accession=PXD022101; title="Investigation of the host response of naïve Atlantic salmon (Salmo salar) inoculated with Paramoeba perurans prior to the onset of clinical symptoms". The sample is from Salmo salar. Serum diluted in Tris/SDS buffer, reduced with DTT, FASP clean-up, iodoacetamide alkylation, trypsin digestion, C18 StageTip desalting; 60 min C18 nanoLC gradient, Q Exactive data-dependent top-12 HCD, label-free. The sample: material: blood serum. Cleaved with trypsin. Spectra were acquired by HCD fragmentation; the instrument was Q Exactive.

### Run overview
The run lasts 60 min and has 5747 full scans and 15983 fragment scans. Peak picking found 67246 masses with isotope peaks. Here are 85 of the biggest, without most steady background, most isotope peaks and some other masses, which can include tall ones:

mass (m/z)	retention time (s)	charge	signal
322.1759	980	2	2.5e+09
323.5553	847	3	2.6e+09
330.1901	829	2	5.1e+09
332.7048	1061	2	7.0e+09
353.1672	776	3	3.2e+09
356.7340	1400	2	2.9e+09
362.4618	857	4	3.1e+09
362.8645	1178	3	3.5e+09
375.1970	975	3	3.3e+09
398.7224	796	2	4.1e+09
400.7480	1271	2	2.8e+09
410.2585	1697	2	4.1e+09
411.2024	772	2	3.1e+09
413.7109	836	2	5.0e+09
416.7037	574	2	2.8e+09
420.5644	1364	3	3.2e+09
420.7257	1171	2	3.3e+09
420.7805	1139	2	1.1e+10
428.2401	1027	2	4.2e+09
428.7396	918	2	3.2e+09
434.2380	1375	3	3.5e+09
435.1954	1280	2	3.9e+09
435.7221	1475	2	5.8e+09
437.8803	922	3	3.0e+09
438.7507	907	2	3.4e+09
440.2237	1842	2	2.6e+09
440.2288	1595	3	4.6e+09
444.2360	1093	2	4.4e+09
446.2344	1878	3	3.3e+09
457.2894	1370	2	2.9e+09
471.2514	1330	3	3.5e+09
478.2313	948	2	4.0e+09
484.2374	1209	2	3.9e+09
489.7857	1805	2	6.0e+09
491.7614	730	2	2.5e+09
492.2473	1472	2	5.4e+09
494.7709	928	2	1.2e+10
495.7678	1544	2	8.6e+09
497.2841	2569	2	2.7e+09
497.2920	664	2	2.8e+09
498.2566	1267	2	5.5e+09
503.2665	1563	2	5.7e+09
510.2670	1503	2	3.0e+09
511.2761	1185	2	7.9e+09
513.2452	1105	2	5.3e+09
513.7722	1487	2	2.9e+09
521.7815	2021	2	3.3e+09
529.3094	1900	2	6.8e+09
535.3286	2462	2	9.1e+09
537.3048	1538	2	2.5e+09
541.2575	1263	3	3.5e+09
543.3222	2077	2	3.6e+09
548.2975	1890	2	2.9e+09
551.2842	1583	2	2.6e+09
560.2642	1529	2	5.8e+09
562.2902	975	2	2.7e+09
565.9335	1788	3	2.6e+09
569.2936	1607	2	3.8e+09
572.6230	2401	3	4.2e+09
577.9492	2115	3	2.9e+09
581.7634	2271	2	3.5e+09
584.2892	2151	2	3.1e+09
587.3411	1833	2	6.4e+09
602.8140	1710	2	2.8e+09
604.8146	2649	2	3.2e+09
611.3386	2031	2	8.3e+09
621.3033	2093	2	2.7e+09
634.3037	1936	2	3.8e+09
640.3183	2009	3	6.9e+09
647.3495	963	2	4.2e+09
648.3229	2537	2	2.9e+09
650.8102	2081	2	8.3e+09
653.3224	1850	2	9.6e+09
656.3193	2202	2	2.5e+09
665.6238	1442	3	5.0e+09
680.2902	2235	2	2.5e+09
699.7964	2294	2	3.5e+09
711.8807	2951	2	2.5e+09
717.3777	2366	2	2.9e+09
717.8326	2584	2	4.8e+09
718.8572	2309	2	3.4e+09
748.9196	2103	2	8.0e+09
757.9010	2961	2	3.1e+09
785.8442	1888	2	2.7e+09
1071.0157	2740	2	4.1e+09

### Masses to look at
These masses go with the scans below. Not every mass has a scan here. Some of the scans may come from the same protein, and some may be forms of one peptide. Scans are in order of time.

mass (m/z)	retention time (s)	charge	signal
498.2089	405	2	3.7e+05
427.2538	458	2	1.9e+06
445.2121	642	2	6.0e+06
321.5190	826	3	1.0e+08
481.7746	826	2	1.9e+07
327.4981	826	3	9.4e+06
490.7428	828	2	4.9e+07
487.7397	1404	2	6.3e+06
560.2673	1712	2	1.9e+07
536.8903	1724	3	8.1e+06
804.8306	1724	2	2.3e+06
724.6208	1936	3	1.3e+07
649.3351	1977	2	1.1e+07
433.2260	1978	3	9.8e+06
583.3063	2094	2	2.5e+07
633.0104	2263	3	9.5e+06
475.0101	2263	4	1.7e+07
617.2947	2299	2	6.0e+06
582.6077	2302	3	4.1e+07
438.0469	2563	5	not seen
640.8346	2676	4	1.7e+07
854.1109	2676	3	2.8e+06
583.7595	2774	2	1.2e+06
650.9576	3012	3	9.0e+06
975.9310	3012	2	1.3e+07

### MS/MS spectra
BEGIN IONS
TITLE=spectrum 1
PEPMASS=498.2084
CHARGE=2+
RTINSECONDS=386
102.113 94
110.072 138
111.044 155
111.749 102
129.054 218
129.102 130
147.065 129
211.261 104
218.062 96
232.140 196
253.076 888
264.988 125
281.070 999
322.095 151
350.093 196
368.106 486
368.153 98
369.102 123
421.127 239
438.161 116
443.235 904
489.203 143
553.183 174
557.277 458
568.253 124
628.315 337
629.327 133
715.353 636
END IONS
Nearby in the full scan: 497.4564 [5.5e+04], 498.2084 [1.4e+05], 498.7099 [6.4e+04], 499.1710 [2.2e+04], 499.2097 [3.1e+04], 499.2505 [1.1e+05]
Proposed peptide: C[Pyro-carbamidomethyl]HSANPNGR
P(correct): 0.75
Could also be: nothing close
From: Fibrinogen beta chain (LOC106578170, A0A1S3NAJ7), if the peptide is right
Assignments: 110.07 is immonium H, 232.14 is y2, 253.08 is a2, 281.07 is b2, 350.09 is b3-H2O, 368.11 is b3, 421.13 is b4-H2O, 443.24 is y4, 489.20 is precursor-H2O(2+), 553.18 is b5, 557.28 is y5, 628.32 is y6, 715.35 is y7

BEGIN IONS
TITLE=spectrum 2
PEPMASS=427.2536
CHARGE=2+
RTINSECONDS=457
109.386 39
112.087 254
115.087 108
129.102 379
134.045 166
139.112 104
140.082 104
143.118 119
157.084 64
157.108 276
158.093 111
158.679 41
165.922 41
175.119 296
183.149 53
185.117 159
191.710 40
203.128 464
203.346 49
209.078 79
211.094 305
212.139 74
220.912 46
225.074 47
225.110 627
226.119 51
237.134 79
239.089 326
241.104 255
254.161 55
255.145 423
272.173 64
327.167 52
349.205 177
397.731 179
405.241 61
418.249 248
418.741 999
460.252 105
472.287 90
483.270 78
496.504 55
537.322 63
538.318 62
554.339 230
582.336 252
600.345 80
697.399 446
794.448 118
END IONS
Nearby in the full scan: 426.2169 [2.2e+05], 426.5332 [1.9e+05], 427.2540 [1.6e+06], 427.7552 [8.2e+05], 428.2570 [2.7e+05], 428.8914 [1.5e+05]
Proposed peptide: RPQTVPR
P(correct): 0.99
Could also be: nothing close
From: Insulin-like growth factor-binding protein complex acid labile subunit (LOC106607361, A0A1S3S5X3)
Assignments: 112.09 is immonium R-NH3, 157.11 is y1-H2O, 158.09 is y1-NH3, 175.12 is y1, 237.13 is b2-NH3, 254.16 is b2, 255.15 is y2-NH3, 272.17 is y2, 327.17 is PQT internal, 349.21 is y6(2+), 418.25 is precursor-H2O(2+), 418.74 is precursor-NH3(2+), 472.29 is y4, 483.27 is b4, 554.34 is a5, 582.34 is b5, 600.35 is y5, 697.40 is y6

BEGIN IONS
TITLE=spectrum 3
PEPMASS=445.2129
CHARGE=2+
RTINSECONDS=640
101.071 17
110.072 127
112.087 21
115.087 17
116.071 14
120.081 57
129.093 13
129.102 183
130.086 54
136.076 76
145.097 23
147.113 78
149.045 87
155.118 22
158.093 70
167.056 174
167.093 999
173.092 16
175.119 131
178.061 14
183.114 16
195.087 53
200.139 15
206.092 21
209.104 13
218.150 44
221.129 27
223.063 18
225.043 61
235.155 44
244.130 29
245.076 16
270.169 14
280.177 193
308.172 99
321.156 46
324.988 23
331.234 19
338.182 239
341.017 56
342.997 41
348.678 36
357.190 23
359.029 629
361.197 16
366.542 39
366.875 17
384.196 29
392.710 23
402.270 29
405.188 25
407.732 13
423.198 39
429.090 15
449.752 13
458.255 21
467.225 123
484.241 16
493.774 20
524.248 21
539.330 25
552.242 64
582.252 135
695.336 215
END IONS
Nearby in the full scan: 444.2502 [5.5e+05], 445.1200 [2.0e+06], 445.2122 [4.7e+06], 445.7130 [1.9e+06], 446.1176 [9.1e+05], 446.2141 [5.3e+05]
Proposed peptide: GFAFEYR
P(correct): 0.80
Could also be: nothing close
From: Adenylate cyclase type 8 (adcy8, A0A1S3LVG8), if the peptide is right
Assignments: 112.09 is immonium R-NH3, 120.08 is immonium F, 136.08 is immonium Y, 158.09 is y1-NH3, 175.12 is y1, 321.16 is y2-NH3, 338.18 is y2, 405.19 is b4-H2O, 423.20 is b4, 467.23 is y3, 524.25 is a5, 552.24 is b5

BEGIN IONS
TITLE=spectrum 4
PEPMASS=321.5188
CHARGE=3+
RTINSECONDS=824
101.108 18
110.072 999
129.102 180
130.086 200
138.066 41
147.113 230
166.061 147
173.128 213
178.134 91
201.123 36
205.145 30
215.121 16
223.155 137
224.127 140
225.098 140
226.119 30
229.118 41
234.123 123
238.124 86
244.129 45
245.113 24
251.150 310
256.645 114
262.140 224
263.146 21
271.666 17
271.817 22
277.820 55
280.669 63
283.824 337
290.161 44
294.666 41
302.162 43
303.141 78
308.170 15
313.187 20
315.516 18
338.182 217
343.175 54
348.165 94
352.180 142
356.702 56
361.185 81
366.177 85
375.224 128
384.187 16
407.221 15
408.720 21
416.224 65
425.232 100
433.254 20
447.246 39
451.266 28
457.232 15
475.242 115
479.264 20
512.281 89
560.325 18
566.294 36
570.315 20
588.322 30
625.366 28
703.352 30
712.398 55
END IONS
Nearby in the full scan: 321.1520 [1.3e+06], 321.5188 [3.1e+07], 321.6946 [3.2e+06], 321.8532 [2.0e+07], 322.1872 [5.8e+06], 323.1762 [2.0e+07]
Proposed peptide: LHSLHLDK
P(correct): 0.99
Could also be: nothing close
From: Insulin-like growth factor-binding protein complex acid labile subunit (LOC106607361, A0A1S3S5X3)
Assignments: 101.11 is immonium K, 110.07 is immonium H, 129.10 is y1-H2O, 130.09 is y1-NH3, 147.11 is y1, 173.13 is SL-CO internal, 201.12 is SL internal, 223.16 is a2, 225.10 is HS internal, 229.12 is LD internal, 244.13 is y2-H2O, 245.11 is y2-NH3, 251.15 is b2, 256.65 is y4(2+), 262.14 is y2, 283.82 is y7(3+), 294.67 is b5(2+), 313.19 is y5(2+), 315.52 is precursor-H2O(3+), 338.18 is b3, 356.70 is y6(2+), 366.18 is HLD internal, 375.22 is y3, 408.72 is b7(2+), 416.22 is y7-H2O(2+), 425.23 is y7(2+), 433.25 is b4-H2O, 451.27 is b4, 475.24 is HSLH internal, 479.26 is LHLD internal, 512.28 is y4, 560.33 is a5, 570.32 is b5-H2O, 588.32 is b5, 625.37 is y5, 712.40 is y6

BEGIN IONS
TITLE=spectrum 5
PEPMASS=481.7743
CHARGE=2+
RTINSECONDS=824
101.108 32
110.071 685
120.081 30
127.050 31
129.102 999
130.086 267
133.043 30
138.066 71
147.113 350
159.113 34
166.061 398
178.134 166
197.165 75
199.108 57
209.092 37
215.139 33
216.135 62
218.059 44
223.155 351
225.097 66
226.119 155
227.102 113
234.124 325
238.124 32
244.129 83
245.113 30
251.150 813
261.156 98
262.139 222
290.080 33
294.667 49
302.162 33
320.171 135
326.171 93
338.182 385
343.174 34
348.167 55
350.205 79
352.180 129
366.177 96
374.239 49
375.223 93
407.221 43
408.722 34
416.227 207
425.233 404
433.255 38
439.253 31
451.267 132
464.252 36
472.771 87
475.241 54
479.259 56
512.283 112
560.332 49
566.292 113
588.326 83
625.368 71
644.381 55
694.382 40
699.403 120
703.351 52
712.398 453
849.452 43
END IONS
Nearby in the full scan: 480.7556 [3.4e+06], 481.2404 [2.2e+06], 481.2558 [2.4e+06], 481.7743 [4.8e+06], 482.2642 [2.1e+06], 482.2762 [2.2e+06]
The same neutral mass as scan 4, in a different charge state and at about the same time. Recurring here: scan 4's b7(2+), y1, y2, y3, y4, y5, y6 and y7(2+).
Proposed peptide: LHSLHLDK
P(correct): 0.99
Could also be: nothing close
From: Insulin-like growth factor-binding protein complex acid labile subunit (LOC106607361, A0A1S3S5X3)
Assignments: 101.11 is immonium K, 110.07 is immonium H, 129.10 is y1-H2O, 130.09 is y1-NH3, 147.11 is y1, 223.16 is a2, 225.10 is HS internal, 244.13 is y2-H2O, 245.11 is y2-NH3, 251.15 is b2, 262.14 is y2, 294.67 is b5(2+), 320.17 is b3-H2O, 338.18 is b3, 366.18 is HLD internal, 375.22 is y3, 408.72 is b7(2+), 416.23 is y7-H2O(2+), 425.23 is y7(2+), 433.26 is b4-H2O, 451.27 is b4, 472.77 is precursor-H2O(2+), 475.24 is HSLH internal, 479.26 is LHLD internal, 512.28 is y4, 560.33 is a5, 588.33 is b5, 625.37 is y5, 694.38 is y6-H2O, 712.40 is y6, 849.45 is y7

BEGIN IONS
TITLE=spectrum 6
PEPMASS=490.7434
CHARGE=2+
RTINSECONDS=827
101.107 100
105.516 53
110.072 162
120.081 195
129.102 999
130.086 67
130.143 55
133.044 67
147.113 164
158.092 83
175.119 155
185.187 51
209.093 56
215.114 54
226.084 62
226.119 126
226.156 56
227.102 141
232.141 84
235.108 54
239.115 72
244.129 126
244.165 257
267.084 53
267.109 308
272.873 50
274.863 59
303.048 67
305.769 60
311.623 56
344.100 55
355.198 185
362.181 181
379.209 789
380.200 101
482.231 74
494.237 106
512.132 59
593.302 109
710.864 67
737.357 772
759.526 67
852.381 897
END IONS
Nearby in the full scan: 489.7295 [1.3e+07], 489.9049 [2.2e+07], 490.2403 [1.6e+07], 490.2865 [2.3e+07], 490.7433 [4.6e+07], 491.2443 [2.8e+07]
Proposed peptide: KDGSVDFGR
P(correct): 0.99
Could also be: nothing close
From: Fibrinogen beta chain (LOC106578170, A0A1S3NAJ7)
Assignments: 101.11 is a1, 120.08 is immonium F, 158.09 is y1-NH3, 175.12 is y1, 215.11 is y2-NH3, 226.12 is b2-H2O, 227.10 is b2-NH3, 232.14 is y2, 244.13 is b2, 362.18 is y3-NH3, 379.21 is y3, 482.23 is precursor-NH3(2+), 494.24 is y4, 593.30 is y5, 737.36 is y7, 852.38 is y8

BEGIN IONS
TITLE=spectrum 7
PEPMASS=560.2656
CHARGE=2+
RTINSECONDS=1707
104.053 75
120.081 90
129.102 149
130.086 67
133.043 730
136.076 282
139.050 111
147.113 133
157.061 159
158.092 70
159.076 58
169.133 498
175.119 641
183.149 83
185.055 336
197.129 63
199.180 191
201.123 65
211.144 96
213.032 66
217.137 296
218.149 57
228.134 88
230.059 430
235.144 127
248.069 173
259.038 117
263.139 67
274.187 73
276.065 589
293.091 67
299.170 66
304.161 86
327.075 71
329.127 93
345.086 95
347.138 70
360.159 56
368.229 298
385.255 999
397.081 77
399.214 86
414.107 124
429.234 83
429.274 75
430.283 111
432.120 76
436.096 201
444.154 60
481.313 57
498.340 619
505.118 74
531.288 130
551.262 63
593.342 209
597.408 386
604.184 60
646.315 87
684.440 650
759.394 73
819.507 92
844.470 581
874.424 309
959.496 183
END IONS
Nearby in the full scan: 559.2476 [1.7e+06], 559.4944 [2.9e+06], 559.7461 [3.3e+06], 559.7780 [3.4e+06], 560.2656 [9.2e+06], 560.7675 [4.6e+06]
Proposed peptide: C[Carbamidomethyl]DC[Carbamidomethyl]SVLPLR
P(correct): 0.99
Could also be: nothing close
From: Insulin-like growth factor-binding protein complex acid labile subunit (LOC106607361, A0A1S3S5X3)
Assignments: 133.04 is a1, 158.09 is y1-NH3, 175.12 is y1, 183.15 is LP-CO internal, 211.14 is LP internal, 248.07 is a2, 276.07 is b2, 329.13 is C[Carbamidomethyl]SV-H2O internal, 347.14 is C[Carbamidomethyl]SV internal, 368.23 is y3-NH3, 385.26 is y3, 436.10 is b3, 481.31 is y4-NH3, 498.34 is y4, 505.12 is b4-H2O, 551.26 is precursor-H2O(2+), 597.41 is y5, 604.18 is b5-H2O, 684.44 is y6, 844.47 is y7, 959.50 is y8
Probably co-isolated: LMDIDQEVR (2+), giving 274.19 is y2, 360.16 is b3, 531.29 is y4, 646.32 is y5, 759.39 is y6, 874.42 is y7

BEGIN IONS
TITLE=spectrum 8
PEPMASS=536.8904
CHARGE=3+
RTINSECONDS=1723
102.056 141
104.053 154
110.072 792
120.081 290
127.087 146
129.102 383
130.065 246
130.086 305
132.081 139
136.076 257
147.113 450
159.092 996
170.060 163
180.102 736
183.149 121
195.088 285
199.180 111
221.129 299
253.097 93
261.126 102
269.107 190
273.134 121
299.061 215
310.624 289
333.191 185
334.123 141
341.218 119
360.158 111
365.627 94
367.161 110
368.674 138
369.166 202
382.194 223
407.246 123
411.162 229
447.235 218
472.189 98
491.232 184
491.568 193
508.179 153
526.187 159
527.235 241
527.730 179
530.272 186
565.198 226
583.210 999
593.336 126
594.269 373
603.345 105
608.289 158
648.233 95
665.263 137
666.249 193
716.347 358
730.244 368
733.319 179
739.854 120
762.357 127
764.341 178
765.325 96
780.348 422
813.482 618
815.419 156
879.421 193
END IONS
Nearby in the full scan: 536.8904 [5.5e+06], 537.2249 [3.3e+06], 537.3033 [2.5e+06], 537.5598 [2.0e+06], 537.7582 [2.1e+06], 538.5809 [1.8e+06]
Proposed peptide: HGTDDGM[Oxidation]VWM[Oxidation]NWK
P(correct): 0.99
Could also be: nothing close
From: Fibrinogen beta chain (LOC106578170, A0A1S3NAJ7)
Assignments: 104.05 is immonium M, 110.07 is immonium H, 129.10 is y1-H2O, 130.09 is y1-NH3, 147.11 is y1, 159.09 is immonium W, 195.09 is b2, 333.19 is y2, 334.12 is WM[Oxidation] internal, 365.63 is b7(2+), 411.16 is b4, 447.24 is y3, 508.18 is b5-H2O, 526.19 is b5, 530.27 is y4-CH4SO, 565.20 is b6-H2O, 583.21 is b6, 594.27 is y4, 666.25 is b7-CH4SO, 716.35 is y5-CH4SO, 730.24 is b7, 780.35 is y5, 815.42 is y6-CH4SO, 879.42 is y6

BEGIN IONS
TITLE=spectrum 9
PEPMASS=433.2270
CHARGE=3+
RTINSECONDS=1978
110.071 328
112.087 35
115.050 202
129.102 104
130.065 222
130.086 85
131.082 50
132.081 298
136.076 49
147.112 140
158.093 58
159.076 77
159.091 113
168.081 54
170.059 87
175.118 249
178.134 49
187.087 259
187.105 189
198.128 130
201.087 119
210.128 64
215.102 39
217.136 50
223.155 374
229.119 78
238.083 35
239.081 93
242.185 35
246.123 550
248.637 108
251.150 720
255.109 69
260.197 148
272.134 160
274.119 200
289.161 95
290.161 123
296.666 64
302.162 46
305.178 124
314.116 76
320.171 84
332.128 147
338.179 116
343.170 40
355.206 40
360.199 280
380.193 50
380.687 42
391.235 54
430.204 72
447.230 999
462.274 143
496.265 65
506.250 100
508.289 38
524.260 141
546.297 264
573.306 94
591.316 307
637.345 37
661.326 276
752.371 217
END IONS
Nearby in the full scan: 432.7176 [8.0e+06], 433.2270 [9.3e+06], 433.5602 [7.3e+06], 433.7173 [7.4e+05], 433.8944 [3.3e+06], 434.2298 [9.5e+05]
Proposed peptide: HLSWLDVSANR
P(correct): 0.99
Could also be: nothing close
From: a variant or close relative of Insulin-like growth factor-binding protein complex acid labile subunit (LOC106607361, A0A1S3S5X3)
Assignments: 110.07 is immonium H, 112.09 is immonium R-NH3, 131.08 is SA-CO internal, 158.09 is y1-NH3, 159.08 is SA internal, 159.09 is immonium W, 175.12 is y1, 187.11 is VS internal, 215.10 is DV internal, 223.16 is a2, 229.12 is LD internal, 246.12 is SW-CO internal, 251.15 is b2, 272.13 is y2-NH3, 274.12 is SW internal, 289.16 is y2, 320.17 is b3-H2O, 338.18 is b3, 343.17 is y3-NH3, 360.20 is y3, 430.20 is y4-NH3, 447.23 is y4, 496.27 is a4, 506.25 is b4-H2O, 524.26 is b4, 546.30 is y5, 637.35 is b5, 661.33 is y6, 752.37 is b6

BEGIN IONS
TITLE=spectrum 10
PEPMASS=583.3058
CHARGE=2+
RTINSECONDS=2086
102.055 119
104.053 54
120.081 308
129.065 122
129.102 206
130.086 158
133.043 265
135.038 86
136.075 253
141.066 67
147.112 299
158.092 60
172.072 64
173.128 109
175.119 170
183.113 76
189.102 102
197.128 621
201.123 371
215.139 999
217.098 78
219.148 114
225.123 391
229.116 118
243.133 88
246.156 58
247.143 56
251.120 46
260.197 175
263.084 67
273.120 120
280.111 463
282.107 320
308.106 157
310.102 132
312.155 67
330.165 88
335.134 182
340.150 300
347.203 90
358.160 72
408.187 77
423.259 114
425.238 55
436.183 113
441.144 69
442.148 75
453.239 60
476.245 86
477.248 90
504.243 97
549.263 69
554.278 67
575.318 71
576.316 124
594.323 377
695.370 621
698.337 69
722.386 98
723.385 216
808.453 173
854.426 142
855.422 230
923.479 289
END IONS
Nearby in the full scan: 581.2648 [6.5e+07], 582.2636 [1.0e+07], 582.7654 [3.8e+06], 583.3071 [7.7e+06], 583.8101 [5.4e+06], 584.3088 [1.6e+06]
Proposed peptide: ELDLTGNYLK
P(correct): 0.99
Could also be: nothing close
From: Insulin-like growth factor-binding protein complex acid labile subunit (LOC106607361, A0A1S3S5X3)
Assignments: 102.06 is a1, 129.10 is y1-H2O, 130.09 is y1-NH3, 136.08 is immonium Y, 147.11 is y1, 172.07 is GN internal, 201.12 is LD-CO internal, 215.14 is a2, 225.12 is b2-H2O, 229.12 is LD internal, 243.13 is b2, 260.20 is y2, 273.12 is TGN internal, 330.17 is a3, 335.13 is GNY internal, 340.15 is b3-H2O, 358.16 is b3, 423.26 is y3, 436.18 is TGNY internal, 554.28 is b5-H2O, 594.32 is y5, 695.37 is y6, 808.45 is y7, 923.48 is y8

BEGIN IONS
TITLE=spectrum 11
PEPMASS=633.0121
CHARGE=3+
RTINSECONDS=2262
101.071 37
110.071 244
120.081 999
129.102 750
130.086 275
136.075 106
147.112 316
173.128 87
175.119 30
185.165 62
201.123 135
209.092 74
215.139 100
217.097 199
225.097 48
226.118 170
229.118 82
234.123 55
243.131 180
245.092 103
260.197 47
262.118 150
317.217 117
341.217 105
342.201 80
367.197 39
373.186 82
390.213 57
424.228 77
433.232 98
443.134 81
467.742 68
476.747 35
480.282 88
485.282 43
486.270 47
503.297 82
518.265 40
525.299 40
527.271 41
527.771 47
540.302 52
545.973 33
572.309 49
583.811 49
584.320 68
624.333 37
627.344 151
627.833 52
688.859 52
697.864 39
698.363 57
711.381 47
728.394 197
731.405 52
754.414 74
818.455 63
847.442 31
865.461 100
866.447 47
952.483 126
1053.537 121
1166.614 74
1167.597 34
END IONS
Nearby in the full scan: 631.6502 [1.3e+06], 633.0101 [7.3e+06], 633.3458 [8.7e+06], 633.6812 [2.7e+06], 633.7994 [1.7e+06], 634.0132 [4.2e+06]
Proposed peptide: FNKLEVLTSHTFYGLK
P(correct): 0.99
Could also be: nothing close
From: Insulin-like growth factor-binding protein complex acid labile subunit (LOC106607361, A0A1S3S5X3)
Assignments: 110.07 is immonium H, 120.08 is immonium F, 129.10 is y1-H2O, 130.09 is y1-NH3, 136.08 is immonium Y, 147.11 is y1, 201.12 is EV-CO internal, 215.14 is LT internal, 225.10 is SH internal, 229.12 is EV internal, 234.12 is a2, 243.13 is LE internal, 245.09 is b2-NH3, 260.20 is y2, 262.12 is b2, 317.22 is y3, 342.20 is LEV internal, 373.19 is b3-NH3, 390.21 is b3, 424.23 is y7-H2O(2+), 433.23 is y7(2+), 467.74 is y8-H2O(2+), 476.75 is y8(2+), 480.28 is y4, 485.28 is b4-H2O, 486.27 is b4-NH3, 503.30 is b4, 518.27 is y9-H2O(2+), 527.27 is y9(2+), 527.77 is y9(2+) iso1, 545.97 is y14(3+), 583.81 is y10(2+), 624.33 is y11-H2O(2+), 627.34 is y5, 688.86 is y12-H2O(2+), 697.86 is y12(2+), 698.36 is y12(2+) iso1, 711.38 is y6-NH3, 728.39 is y6, 731.41 is b6, 754.41 is y13(2+), 818.46 is y14(2+), 847.44 is y7-H2O, 865.46 is y7, 952.48 is y8, 1053.54 is y9, 1166.61 is y10

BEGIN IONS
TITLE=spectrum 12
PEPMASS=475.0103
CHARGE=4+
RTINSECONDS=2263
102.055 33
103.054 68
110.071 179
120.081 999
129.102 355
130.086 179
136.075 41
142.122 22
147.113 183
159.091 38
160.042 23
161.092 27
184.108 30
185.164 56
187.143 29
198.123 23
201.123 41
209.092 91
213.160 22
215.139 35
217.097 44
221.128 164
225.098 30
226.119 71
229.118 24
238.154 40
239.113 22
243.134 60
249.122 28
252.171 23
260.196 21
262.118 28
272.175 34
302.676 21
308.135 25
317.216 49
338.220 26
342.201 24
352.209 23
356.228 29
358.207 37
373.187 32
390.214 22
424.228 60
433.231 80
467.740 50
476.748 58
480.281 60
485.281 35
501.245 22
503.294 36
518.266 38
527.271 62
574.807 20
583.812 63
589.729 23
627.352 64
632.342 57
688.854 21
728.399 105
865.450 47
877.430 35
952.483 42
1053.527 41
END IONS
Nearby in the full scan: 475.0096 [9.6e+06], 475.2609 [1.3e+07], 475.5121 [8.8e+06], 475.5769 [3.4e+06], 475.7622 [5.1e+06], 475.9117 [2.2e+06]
The same neutral mass as scan 11, at another charge and at about the same time. Shared peaks include scan 11's y6, y7, y7(2+), y8, y8(2+), y9, y9(2+) and y10(2+).
Proposed peptide: FNKLEVLTSHTFYGLK
P(correct): 0.99
Could also be: nothing close
From: Insulin-like growth factor-binding protein complex acid labile subunit (LOC106607361, A0A1S3S5X3)
Assignments: 102.06 is immonium E, 110.07 is immonium H, 120.08 is immonium F, 129.10 is y1-H2O, 130.09 is y1-NH3, 136.08 is immonium Y, 147.11 is y1, 185.16 is VL-CO internal, 187.14 is LT-CO internal, 201.12 is EV-CO internal, 213.16 is VL internal, 215.14 is LT internal, 221.13 is TF-CO internal, 225.10 is SH internal, 229.12 is EV internal, 239.11 is HT internal, 243.13 is LE internal, 249.12 is TF internal, 260.20 is y2, 262.12 is b2, 317.22 is y3, 342.20 is LEV internal, 356.23 is NKL internal, 373.19 is b3-NH3, 390.21 is b3, 424.23 is b11(3+), 433.23 is y7(2+), 467.74 is y8-H2O(2+), 476.75 is y8(2+), 480.28 is y4, 485.28 is b4-H2O, 503.29 is b4, 518.27 is y9-H2O(2+), 527.27 is y9(2+), 574.81 is y10-H2O(2+), 583.81 is y10(2+), 627.35 is y5, 632.34 is b5, 688.85 is y12-H2O(2+), 728.40 is y6, 865.45 is y7, 952.48 is y8, 1053.53 is y9

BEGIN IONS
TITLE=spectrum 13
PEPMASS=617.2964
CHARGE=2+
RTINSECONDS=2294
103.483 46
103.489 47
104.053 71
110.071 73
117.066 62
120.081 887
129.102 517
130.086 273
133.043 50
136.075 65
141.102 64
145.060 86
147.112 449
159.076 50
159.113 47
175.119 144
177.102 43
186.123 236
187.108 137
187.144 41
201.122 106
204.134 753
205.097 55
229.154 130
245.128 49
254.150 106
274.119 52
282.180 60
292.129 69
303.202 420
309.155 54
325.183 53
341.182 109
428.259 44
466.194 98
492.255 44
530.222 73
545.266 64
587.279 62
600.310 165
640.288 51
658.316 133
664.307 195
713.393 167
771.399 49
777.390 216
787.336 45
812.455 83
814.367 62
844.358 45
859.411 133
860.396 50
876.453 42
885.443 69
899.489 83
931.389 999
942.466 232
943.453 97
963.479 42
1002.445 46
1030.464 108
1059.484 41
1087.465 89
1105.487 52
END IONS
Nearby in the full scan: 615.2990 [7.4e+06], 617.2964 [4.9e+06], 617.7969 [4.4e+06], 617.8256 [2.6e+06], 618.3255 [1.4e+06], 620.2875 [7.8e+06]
Proposed peptide: SGFGNIAFDVGK plus a sodium ion in place of a proton (+21.982 Da), site not determined
P(correct): 0.90
Could also be: nothing close
From: Fibrinogen beta chain (LOC106578170, A0A1S3NAJ7)
Assignments: 117.07 is a2, 120.08 is immonium F, 129.10 is y1-H2O, 130.09 is y1-NH3, 145.06 is b2, 147.11 is y1, 177.10 is GF-CO internal, 186.12 is y2-H2O, 187.11 is y2-NH3, 204.13 is y2, 205.10 is GF internal, 274.12 is b3-H2O, 292.13 is b3, 303.20 is y3, 545.27 is y10(2+), 587.28 is y5, 658.32 is y6, 771.40 is y7, 885.44 is y8, 931.39 is b9, 942.47 is y9, 1030.46 is b10

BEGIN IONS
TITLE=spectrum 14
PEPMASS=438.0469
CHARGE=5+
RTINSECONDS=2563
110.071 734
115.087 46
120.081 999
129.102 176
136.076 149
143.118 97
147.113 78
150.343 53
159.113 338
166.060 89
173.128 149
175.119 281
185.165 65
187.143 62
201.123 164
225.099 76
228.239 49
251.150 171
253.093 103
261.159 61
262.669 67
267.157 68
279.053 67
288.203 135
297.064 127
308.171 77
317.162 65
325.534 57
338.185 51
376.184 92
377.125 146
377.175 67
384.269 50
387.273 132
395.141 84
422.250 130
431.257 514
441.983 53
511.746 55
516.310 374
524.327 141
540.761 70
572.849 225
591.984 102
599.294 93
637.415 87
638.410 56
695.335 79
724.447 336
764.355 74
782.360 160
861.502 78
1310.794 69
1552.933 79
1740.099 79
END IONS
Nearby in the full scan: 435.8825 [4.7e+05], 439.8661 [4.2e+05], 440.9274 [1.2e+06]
Proposed peptide: LSVLHDETFLGLHSLHVLR
P(correct): 0.99
Could also be: nothing close
From: Insulin-like growth factor-binding protein complex acid labile subunit (LOC106607361, A0A1S3S5X3)
Assignments: 110.07 is immonium H, 120.08 is immonium F, 173.13 is a2, 175.12 is y1, 201.12 is b2, 225.10 is HS internal, 251.15 is LH internal, 253.09 is HD internal, 261.16 is FL internal, 262.67 is y4(2+), 288.20 is y2, 308.17 is GLH internal, 325.53 is y8(3+), 338.19 is LHS internal, 387.27 is y3, 422.25 is y7-H2O(2+), 431.26 is y7(2+), 516.31 is y9(2+), 524.33 is y4, 572.85 is y10(2+), 591.98 is y15(3+), 637.42 is y5, 724.45 is y6, 861.50 is y7

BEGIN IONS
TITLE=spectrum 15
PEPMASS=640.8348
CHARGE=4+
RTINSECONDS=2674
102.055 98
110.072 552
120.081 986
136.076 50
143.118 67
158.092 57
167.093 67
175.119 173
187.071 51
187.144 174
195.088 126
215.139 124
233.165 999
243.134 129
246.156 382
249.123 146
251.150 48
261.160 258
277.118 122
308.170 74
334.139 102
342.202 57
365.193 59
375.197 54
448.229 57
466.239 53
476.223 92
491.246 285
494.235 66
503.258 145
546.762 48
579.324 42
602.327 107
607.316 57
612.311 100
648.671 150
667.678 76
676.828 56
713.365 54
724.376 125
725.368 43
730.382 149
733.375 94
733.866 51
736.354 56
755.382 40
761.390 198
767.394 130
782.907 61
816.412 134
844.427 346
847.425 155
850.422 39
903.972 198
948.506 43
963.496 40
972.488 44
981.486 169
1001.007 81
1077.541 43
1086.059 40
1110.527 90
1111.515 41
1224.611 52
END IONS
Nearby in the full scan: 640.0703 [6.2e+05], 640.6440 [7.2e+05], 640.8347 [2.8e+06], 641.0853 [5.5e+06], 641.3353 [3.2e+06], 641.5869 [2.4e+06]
Proposed peptide: IFEGLGHLEVLELEHNQVQEAR
P(correct): 0.99
Could also be: nothing close
From: Insulin-like growth factor-binding protein complex acid labile subunit (LOC106607361, A0A1S3S5X3)
Assignments: 102.06 is immonium E, 110.07 is immonium H, 120.08 is immonium F, 158.09 is y1-NH3, 167.09 is GH-CO internal, 175.12 is y1, 187.07 is EG internal, 195.09 is GH internal, 215.14 is LE-CO internal, 233.17 is a2, 243.13 is LE internal, 246.16 is y2, 249.12 is FE-CO internal, 251.15 is HL internal, 261.16 is b2, 277.12 is FE internal, 308.17 is LGH internal, 334.14 is FEG internal, 342.20 is LEV internal, 365.19 is GLGH internal, 375.20 is y3, 491.25 is y8(2+), 494.24 is LEHN internal, 503.26 is y4, 546.76 is y9-H2O(2+), 602.33 is y5, 612.31 is y10(2+), 648.67 is y16(3+), 667.68 is y17(3+), 676.83 is y11(2+), 713.37 is y6-NH3, 724.38 is y19(3+), 730.38 is y6, 733.38 is y12(2+), 767.39 is y20(3+), 782.91 is y13(2+), 816.41 is y21(3+), 844.43 is y7, 847.43 is y14(2+), 903.97 is y15(2+), 963.50 is y16-H2O(2+), 972.49 is y16(2+), 981.49 is y8, 1001.01 is y17(2+), 1077.54 is y19-NH3(2+), 1086.06 is y19(2+), 1110.53 is y9

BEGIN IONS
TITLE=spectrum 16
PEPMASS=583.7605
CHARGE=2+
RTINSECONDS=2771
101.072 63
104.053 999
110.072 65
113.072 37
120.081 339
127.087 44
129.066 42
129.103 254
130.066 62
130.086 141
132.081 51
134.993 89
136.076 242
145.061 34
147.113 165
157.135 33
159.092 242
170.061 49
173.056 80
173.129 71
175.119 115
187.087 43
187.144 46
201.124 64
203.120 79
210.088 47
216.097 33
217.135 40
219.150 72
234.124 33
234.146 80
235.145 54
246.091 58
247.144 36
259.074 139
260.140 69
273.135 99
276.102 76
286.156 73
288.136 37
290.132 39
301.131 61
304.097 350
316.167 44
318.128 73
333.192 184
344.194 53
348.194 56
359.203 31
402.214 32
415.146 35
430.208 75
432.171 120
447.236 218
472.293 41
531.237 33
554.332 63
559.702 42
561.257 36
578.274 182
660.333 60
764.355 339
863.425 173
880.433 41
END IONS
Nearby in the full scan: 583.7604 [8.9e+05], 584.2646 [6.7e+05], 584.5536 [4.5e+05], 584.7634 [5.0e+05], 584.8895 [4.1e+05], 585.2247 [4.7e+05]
Relative to scan 8, the neutral mass is about 442.14 Da lighter. Shared peaks include that scan's y1, y2 and y3.
Proposed peptide: DGMVWMNWK
P(correct): 0.99
Could also be: nothing close
From: Fibrinogen beta chain (LOC106578170, A0A1S3NAJ7)
Assignments: 104.05 is immonium M, 129.10 is y1-H2O, 130.09 is y1-NH3, 145.06 is a2, 147.11 is y1, 159.09 is immonium W, 173.06 is b2, 246.09 is MN internal, 273.14 is NW-CO internal, 276.10 is a3, 286.16 is VW internal, 288.14 is GMV internal, 290.13 is WM-CO internal, 301.13 is NW internal, 304.10 is b3, 316.17 is y2-NH3, 318.13 is WM internal, 333.19 is y2, 430.21 is y3-NH3, 432.17 is WMN internal, 447.24 is y3, 531.24 is VWMN internal, 578.27 is y4, 764.36 is y5, 863.43 is y6

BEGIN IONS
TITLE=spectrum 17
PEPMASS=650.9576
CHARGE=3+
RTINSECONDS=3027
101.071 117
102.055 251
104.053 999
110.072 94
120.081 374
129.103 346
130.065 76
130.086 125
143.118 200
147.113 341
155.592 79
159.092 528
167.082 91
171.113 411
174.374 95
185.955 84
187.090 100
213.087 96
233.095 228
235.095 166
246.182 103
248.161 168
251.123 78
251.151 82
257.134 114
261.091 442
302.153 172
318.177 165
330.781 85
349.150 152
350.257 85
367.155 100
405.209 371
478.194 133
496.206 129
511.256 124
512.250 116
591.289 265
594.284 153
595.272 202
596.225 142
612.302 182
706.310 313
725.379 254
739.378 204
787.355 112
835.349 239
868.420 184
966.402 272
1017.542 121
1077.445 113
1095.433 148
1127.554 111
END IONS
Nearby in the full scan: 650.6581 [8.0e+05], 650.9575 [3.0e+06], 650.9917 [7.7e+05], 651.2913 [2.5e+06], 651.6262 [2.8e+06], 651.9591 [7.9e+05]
Proposed peptide: QGPTEVLMEMEDWSGNK
P(correct): 0.99
Could also be: nothing close
From: Fibrinogen beta chain (LOC106578170, A0A1S3NAJ7)
Assignments: 101.07 is a1, 102.06 is immonium E, 104.05 is immonium M, 129.10 is y1-H2O, 130.09 is y1-NH3, 147.11 is y1, 159.09 is immonium W, 233.10 is ME-CO internal, 261.09 is ME internal, 318.18 is y3, 367.16 is b4-NH3, 405.21 is y4, 496.21 is b5-NH3, 591.29 is y5, 594.28 is b6-H2O, 595.27 is b6-NH3, 612.30 is b6, 706.31 is y6, 725.38 is b7, 835.35 is y7, 966.40 is y8, 1077.45 is y9-H2O, 1095.43 is y9

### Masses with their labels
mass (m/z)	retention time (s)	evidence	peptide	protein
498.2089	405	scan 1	C[Pyro-carbamidomethyl]HSANPNGR (uncertain)	Fibrinogen beta chain (A0A1S3NAJ7), if the peptide is right
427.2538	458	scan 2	RPQTVPR	Insulin-like growth factor-binding protein complex acid labile subunit (A0A1S3S5X3)
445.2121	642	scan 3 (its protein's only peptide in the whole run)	GFAFEYR (uncertain)	adcy8, if the peptide is right (rests on one peptide)
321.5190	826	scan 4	LHSLHLDK	Insulin-like growth factor-binding protein complex acid labile subunit (A0A1S3S5X3)
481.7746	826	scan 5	LHSLHLDK	Insulin-like growth factor-binding protein complex acid labile subunit (A0A1S3S5X3)
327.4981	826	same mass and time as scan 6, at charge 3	KDGSVDFGR	Fibrinogen beta chain (A0A1S3NAJ7)
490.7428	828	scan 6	KDGSVDFGR	Fibrinogen beta chain (A0A1S3NAJ7)
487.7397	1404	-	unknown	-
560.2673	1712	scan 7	C[Carbamidomethyl]DC[Carbamidomethyl]SVLPLR	Insulin-like growth factor-binding protein complex acid labile subunit (A0A1S3S5X3)
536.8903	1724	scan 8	HGTDDGM[Oxidation]VWM[Oxidation]NWK	Fibrinogen beta chain (A0A1S3NAJ7)
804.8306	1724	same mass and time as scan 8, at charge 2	HGTDDGM[Oxidation]VWM[Oxidation]NWK	Fibrinogen beta chain (A0A1S3NAJ7)
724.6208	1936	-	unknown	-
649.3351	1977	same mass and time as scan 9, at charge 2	HLSWLDVSANR	a variant or close relative of Insulin-like growth factor-binding protein complex acid labile subunit (A0A1S3S5X3)
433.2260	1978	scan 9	HLSWLDVSANR	a variant or close relative of Insulin-like growth factor-binding protein complex acid labile subunit (A0A1S3S5X3)
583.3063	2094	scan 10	ELDLTGNYLK	Insulin-like growth factor-binding protein complex acid labile subunit (A0A1S3S5X3)
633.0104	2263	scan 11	FNKLEVLTSHTFYGLK	Insulin-like growth factor-binding protein complex acid labile subunit (A0A1S3S5X3)
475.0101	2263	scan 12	FNKLEVLTSHTFYGLK	Insulin-like growth factor-binding protein complex acid labile subunit (A0A1S3S5X3)
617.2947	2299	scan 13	SGFGNIAFDVGK with a sodium ion in place of a proton (+21.982 Da) (unlocalised)	Fibrinogen beta chain (A0A1S3NAJ7)
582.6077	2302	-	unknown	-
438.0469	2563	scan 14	LSVLHDETFLGLHSLHVLR	Insulin-like growth factor-binding protein complex acid labile subunit (A0A1S3S5X3)
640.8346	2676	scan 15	IFEGLGHLEVLELEHNQVQEAR	Insulin-like growth factor-binding protein complex acid labile subunit (A0A1S3S5X3)
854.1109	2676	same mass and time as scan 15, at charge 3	IFEGLGHLEVLELEHNQVQEAR	Insulin-like growth factor-binding protein complex acid labile subunit (A0A1S3S5X3)
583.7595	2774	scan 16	DGMVWMNWK	Fibrinogen beta chain (A0A1S3NAJ7)
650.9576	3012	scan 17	QGPTEVLMEMEDWSGNK	Fibrinogen beta chain (A0A1S3NAJ7)
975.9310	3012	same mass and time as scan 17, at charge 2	QGPTEVLMEMEDWSGNK	Fibrinogen beta chain (A0A1S3NAJ7)

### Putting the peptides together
- Scans 2, 4, 5, 7, 9, 10, 11, 12, 14 and 15: 8 peptides of Insulin-like growth factor-binding protein complex acid labile subunit (LOC106607361, A0A1S3S5X3) or of its close relatives.
- Scans 6, 8, 13, 16 and 17: 5 peptides of Fibrinogen beta chain (LOC106578170, A0A1S3NAJ7). These scans cover residues 282-290, 297-308, 330-346 and 454-466 of its 486 residues. Scan 1 may belong here too.